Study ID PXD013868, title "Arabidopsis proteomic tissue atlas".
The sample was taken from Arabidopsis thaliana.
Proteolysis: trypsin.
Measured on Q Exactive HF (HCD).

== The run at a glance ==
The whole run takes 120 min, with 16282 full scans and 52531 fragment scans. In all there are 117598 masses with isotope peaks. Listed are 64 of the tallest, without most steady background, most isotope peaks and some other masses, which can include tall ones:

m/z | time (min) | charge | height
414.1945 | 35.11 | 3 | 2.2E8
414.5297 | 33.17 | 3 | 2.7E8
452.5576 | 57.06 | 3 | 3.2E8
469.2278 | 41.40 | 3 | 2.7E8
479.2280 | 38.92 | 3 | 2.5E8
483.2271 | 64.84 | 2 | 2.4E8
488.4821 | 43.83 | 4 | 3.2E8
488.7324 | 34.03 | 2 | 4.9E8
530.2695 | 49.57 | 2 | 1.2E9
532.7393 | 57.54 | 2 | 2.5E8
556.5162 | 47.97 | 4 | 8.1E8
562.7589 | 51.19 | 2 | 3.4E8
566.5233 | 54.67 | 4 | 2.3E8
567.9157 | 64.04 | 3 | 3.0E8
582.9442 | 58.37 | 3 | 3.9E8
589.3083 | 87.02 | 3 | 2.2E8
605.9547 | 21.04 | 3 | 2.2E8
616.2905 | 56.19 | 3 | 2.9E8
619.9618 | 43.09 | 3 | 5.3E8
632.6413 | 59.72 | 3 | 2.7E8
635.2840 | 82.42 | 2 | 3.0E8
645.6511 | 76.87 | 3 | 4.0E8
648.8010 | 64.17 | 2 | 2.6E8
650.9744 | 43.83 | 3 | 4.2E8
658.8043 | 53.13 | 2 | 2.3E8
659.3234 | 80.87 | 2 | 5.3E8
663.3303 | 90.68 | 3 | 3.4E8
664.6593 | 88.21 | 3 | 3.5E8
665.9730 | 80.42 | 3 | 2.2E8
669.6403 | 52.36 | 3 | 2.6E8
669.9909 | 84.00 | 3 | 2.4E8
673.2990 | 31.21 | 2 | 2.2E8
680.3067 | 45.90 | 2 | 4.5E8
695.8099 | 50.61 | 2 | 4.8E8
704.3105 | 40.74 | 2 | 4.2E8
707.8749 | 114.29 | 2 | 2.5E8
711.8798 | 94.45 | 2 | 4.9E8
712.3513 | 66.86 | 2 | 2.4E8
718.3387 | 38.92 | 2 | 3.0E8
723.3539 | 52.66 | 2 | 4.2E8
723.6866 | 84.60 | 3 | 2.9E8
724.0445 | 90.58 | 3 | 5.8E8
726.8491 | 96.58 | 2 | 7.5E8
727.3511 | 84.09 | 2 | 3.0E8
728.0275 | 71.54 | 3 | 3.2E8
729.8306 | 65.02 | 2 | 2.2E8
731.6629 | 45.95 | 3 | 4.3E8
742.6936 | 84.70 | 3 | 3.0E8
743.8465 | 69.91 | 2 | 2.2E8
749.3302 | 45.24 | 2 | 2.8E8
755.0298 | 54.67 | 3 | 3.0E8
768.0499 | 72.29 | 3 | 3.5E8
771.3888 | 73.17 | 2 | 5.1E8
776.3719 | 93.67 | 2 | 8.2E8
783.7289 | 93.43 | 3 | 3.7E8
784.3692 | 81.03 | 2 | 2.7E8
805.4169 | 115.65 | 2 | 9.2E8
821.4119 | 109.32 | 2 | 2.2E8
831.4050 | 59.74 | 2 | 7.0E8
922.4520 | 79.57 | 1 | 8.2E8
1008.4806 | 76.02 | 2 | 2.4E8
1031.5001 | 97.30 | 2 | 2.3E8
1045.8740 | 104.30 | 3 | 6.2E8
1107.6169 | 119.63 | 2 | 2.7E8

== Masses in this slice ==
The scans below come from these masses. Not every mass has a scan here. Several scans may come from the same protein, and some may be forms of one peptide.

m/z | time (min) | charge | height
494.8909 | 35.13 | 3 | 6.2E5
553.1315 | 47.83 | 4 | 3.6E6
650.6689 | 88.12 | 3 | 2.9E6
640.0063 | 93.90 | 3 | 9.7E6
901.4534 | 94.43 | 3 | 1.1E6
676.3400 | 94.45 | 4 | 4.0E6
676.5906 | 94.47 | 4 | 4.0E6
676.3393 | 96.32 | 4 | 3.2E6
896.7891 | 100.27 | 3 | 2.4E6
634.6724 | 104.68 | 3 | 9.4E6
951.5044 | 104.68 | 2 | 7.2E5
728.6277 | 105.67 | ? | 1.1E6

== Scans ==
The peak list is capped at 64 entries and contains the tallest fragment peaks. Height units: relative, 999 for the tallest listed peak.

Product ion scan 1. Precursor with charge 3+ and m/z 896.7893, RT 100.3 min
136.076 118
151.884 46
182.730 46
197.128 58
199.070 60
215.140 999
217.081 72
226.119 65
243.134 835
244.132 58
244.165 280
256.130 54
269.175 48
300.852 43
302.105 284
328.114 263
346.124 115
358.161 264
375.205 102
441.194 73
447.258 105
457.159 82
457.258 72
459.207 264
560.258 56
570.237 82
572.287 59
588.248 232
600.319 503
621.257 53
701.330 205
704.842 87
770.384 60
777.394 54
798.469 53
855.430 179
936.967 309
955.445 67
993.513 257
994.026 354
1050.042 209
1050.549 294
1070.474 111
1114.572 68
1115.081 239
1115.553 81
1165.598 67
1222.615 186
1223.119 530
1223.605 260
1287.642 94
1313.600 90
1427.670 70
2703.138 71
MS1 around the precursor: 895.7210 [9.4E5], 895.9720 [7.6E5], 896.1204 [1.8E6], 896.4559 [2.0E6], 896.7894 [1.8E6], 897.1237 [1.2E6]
Candidate peptides:
1. LEDTELIYGILIDKDMSHPQMPK via the M+2 peak | 0.99
From: T-complex protein 1 subunit epsilon (CCT5, O04450)
Ions assigned: 136.076 immonium Y, 199.070 int(DT-H2O), 215.140 a2, 217.081 int(DT), 226.119 int(PQ), 243.134 b2, 244.165 y2, 328.114 int(EDT-H2O), 346.124 int(EDT), 358.161 b3, 375.205 y3, 441.194 b4-H2O, 447.258 int(LIYG), 459.207 b4, 560.258 a5, 570.237 b5-H2O, 588.248 b5, 600.319 y5, 701.330 b6, 704.842 y12-H2O++, 770.384 y13++, 855.430 y15++, 936.967 y16++, 955.445 y8, 993.513 y17++, 1050.042 y18++, 1050.549 y18++ M+1, 1070.474 y9, 1114.572 y19++, 1115.081 y19++ M+1, 1222.615 y21++, 1223.119 y21++ M+1, 1313.600 y11

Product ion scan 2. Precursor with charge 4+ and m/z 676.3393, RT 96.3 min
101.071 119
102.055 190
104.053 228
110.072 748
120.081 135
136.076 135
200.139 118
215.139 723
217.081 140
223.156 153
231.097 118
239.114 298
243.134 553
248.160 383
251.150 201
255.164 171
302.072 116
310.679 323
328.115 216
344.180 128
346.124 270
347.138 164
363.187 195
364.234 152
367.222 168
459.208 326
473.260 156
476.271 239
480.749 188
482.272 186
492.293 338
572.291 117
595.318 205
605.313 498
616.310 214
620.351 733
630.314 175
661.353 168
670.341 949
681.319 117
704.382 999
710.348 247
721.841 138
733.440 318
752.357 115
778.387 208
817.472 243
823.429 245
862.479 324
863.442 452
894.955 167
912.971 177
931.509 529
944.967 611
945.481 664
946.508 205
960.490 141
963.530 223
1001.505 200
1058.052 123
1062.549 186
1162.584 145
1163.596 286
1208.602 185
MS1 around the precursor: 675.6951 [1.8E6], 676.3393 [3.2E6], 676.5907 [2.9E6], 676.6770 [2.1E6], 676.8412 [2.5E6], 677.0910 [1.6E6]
Candidate peptides:
1. LEDTELIYGILIDKDMSHPQM[Oxidation]PK | 0.85
From: T-complex protein 1 subunit epsilon (CCT5, O04450)
Ions assigned: 101.071 immonium Q, 102.055 immonium E, 104.053 immonium M, 110.072 immonium H, 136.076 immonium Y, 215.139 a2, 243.134 b2, 328.115 int(EDT-H2O), 344.180 int(TEL), 346.124 int(EDT), 459.208 b4, 616.310 y5, 630.314 y16+++, 721.841 y12++, 778.387 y13++, 863.442 y15++, 912.971 y16-CH4SO++, 944.967 y16++, 1001.505 y17++, 1058.052 y18++
Likely co-fragmented peptide: HTDVLDAITTHLDIGSYR [z=3] - 239.114 b2, 595.318 y5, 681.319 b6, 710.348 y6, 752.357 b7, 823.429 y7, 960.490 y8, 1162.584 y10

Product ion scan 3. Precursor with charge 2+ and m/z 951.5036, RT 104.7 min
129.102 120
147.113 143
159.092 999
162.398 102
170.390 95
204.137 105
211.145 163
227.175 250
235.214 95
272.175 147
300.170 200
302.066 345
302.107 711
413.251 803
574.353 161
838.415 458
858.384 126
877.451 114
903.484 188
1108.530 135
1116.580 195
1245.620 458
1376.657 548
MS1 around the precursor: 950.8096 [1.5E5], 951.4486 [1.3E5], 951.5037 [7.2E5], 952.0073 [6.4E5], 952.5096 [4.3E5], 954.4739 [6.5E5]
Candidate peptides:
1. LLWLMENVDDVKDAIK | 0.99
From: Glycerol kinase (GLPK, Q9M8L4)
Ions assigned: 129.102 y1-H2O, 147.113 y1, 159.092 immonium W, 227.175 b2, 272.175 int(LW-CO), 300.170 int(LW), 413.251 b3, 574.353 y5, 838.415 y14++, 1116.580 y10, 1245.620 y11, 1376.657 y12

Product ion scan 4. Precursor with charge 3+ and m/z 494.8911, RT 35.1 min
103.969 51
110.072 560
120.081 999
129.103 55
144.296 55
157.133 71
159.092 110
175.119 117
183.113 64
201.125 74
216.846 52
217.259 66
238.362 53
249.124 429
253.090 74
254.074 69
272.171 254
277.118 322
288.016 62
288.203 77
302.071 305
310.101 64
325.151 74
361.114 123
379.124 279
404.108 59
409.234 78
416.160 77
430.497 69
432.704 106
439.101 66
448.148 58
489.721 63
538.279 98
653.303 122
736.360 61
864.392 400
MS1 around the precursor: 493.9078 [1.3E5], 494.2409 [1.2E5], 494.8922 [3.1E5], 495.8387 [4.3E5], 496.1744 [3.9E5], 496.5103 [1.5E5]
Candidate peptides:
1. FEEVNPNDEHPR | 0.99
From: RNA helicase (AT9943_LOCUS18679, A0A7G2FC71)
Ions assigned: 110.072 immonium H, 120.081 immonium F, 175.119 y1, 249.124 a2, 272.171 y2, 277.118 b2, 409.234 y3, 432.704 y7++, 489.721 y8++, 538.279 y4, 653.303 y5, 864.392 y7

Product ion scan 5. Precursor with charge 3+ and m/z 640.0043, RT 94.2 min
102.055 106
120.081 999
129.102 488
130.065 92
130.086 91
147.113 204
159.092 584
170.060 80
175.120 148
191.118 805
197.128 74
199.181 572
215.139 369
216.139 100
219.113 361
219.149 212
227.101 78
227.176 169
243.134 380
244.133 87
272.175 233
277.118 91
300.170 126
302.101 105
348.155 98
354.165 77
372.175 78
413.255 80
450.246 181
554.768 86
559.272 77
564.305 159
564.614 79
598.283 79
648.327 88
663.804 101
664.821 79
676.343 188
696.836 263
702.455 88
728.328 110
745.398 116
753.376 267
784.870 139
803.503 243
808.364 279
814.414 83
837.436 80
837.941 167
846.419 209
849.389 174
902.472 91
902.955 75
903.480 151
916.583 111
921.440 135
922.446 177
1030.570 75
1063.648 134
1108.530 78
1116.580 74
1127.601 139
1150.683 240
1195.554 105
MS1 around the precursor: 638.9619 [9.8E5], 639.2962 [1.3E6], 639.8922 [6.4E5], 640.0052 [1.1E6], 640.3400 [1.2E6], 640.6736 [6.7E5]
Compared with scan 3, the neutral mass is about 16.00 Da heavier. The peaks in common include that scan's b2, b3, y1 and y10. Moved by the same mass, divided by the ion's charge: that scan's y14++ to 846.419.
Candidate peptides:
1. LLWLM[Oxidation]ENVDDVKDAIK | 0.90
From: Glycerol kinase (GLPK, Q9M8L4)
Ions assigned: 102.055 immonium E, 129.102 y1-H2O, 130.086 y1-NH3, 147.113 y1, 159.092 immonium W, 199.181 a2, 227.176 b2, 413.255 b3, 564.614 y14+++, 696.836 y12++, 753.376 y13++, 814.414 y14-CH4SO++, 846.419 y14++, 902.955 y15++, 903.480 y8, 1116.580 y10
Likely co-fragmented peptide: AFELEMSWIC[Carbamidomethyl]EESKR [z=3] - 175.120 y1, 219.113 b2, 348.155 b3, 648.327 y5, 808.364 y6, 921.440 y7

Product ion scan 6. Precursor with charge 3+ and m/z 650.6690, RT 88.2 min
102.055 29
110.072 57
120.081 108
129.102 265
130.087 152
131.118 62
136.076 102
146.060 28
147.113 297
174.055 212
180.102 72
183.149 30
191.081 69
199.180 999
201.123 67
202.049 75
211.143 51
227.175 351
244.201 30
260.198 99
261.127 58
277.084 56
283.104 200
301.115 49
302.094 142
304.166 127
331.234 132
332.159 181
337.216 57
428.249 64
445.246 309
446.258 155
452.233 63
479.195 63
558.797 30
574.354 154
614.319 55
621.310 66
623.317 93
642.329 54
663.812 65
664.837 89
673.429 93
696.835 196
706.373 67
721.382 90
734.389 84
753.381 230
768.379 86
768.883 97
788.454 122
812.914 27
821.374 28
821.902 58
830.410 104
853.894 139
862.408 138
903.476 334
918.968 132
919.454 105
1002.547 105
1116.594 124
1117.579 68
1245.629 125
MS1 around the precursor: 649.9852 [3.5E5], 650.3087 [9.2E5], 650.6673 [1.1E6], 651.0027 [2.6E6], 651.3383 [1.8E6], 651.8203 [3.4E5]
Against scan 5, the neutral mass is about 31.99 Da heavier. Shared peaks include scan 5's b2, y1, y8, y10, y12++ and y13++. Shifted by that mass, divided by the ion's charge: that scan's b3 to 445.246, y14++ to 862.408, y15++ to 918.968.
Candidate peptides:
1. LLW[Dioxidation]LM[Oxidation]ENVDDVKDAIK | 0.90
From: Glycerol kinase (GLPK, Q9M8L4)
Ions assigned: 102.055 immonium E, 129.102 y1-H2O, 130.087 y1-NH3, 147.113 y1, 199.180 a2, 227.175 b2, 260.198 y2, 261.127 int(LM[Oxidation]), 277.084 int(M[Oxidation]E), 304.166 int(LW[Dioxidation]-CO), 331.234 y3, 332.159 int(LW[Dioxidation]), 337.216 y6++, 428.249 y4-H2O, 445.246 b3, 446.258 y4, 479.195 int(W[Dioxidation]LM[Oxidation]), 558.797 y10++, 574.354 y5, 614.319 y11-H2O++, 623.317 y11++, 664.837 y12-CH4SO++, 673.429 y6, 696.835 y12++, 721.382 y13-CH4SO++, 753.381 y13++, 788.454 y7, 830.410 y14-CH4SO++, 853.894 y14-NH3++, 862.408 y14++, 903.476 y8, 918.968 y15++, 1002.547 y9, 1116.594 y10, 1245.629 y11

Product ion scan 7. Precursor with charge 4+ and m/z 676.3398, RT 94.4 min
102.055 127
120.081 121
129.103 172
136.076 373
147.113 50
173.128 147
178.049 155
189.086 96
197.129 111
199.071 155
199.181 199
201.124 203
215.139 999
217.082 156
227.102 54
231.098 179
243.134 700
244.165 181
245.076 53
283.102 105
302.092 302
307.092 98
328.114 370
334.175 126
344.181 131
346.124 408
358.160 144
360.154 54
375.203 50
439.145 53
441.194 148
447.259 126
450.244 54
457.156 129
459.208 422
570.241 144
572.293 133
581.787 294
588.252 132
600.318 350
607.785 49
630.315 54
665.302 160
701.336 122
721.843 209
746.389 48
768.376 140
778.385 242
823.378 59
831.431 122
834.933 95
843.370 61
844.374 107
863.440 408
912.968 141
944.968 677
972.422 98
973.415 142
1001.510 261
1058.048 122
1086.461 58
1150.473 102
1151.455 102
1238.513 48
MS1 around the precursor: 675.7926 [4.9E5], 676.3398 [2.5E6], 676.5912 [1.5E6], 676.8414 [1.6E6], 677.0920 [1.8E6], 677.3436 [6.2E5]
Same precursor as scan 2, but 2 min earlier. A modification may sit on another residue here, which would move the fragments between the two sites. Shared peaks include scan 2's b4, y12++, y13++, y15++, y16++, y16+++, y17++ and y18++.
Candidate peptides:
1. LEDTELIYGILIDKDM[Oxidation]SHPQMPK | 0.98
From: T-complex protein 1 subunit epsilon (CCT5, O04450)
Ions assigned: 102.055 immonium E, 129.103 y1-H2O, 136.076 immonium Y, 147.113 y1, 189.086 int(DT-CO), 199.071 int(DT-H2O), 215.139 a2, 217.082 int(DT), 231.098 int(TE), 243.134 b2, 244.165 y2, 245.076 int(ED), 328.114 int(EDT-H2O), 334.175 int(IYG), 344.181 int(TEL), 346.124 int(EDT), 358.160 b3, 375.203 y3, 441.194 b4-H2O, 447.259 int(LIYG), 459.208 b4, 570.241 b5-H2O, 588.252 b5, 600.318 y5, 607.785 y10++, 630.315 y16+++, 665.302 y11++, 701.336 b6, 721.843 y12++, 746.389 y13-CH4SO++, 778.385 y13++, 834.933 y14++, 863.440 y15++, 912.968 y16-CH4SO++, 944.968 y16++, 1001.510 y17++, 1058.048 y18++, 1086.461 y9

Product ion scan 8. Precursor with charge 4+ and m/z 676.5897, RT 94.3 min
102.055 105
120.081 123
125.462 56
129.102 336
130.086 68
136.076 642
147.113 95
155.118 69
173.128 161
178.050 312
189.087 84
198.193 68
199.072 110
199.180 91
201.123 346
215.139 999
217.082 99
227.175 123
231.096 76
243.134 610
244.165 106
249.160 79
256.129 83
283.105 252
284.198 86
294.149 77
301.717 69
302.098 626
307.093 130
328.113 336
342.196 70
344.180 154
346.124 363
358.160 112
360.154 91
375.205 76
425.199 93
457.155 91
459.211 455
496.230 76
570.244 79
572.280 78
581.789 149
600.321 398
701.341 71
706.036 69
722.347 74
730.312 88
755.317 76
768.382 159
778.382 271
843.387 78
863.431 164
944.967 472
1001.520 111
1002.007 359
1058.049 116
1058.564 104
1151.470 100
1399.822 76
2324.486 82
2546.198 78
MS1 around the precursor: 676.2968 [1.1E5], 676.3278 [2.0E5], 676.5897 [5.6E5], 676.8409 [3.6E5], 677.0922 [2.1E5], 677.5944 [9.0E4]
Candidate peptides:
1. LEDTELIYGILIDKDM[Oxidation]SHPQMPK via the M+1 peak | 0.98
From: T-complex protein 1 subunit epsilon (CCT5, O04450)
Ions assigned: 102.055 immonium E, 129.102 y1-H2O, 130.086 y1-NH3, 136.076 immonium Y, 147.113 y1, 189.087 int(DT-CO), 199.072 int(DT-H2O), 199.180 int(LI-CO), 215.139 a2, 217.082 int(DT), 227.175 int(LI), 231.096 int(TE), 243.134 b2, 244.165 y2, 284.198 int(GIL), 328.113 int(EDT-H2O), 344.180 int(TEL), 346.124 int(EDT), 358.160 b3, 375.205 y3, 459.211 b4, 570.244 b5-H2O, 600.321 y5, 701.341 b6, 778.382 y13++, 863.431 y15++, 944.967 y16++, 1001.520 y17++, 1058.049 y18++

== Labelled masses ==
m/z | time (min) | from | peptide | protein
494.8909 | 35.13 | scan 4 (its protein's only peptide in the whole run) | FEEVNPNDEHPR | RNA helicase (A0A7G2FC71) (rests on one peptide)
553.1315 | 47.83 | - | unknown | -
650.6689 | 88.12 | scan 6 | LLW[Dioxidation]LM[Oxidation]ENVDDVKDAIK | GLPK
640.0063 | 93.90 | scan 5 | LLWLM[Oxidation]ENVDDVKDAIK | GLPK
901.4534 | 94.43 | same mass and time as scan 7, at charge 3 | LEDTELIYGILIDKDM[Oxidation]SHPQMPK | CCT5
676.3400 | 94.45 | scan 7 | LEDTELIYGILIDKDM[Oxidation]SHPQMPK | CCT5
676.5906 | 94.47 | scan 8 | LEDTELIYGILIDKDM[Oxidation]SHPQMPK via the M+1 peak | CCT5
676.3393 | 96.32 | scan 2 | LEDTELIYGILIDKDMSHPQM[Oxidation]PK | CCT5
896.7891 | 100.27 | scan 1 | LEDTELIYGILIDKDMSHPQMPK via the M+2 peak | CCT5
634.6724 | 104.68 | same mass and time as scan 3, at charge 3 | LLWLMENVDDVKDAIK | GLPK
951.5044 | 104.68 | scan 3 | LLWLMENVDDVKDAIK | GLPK
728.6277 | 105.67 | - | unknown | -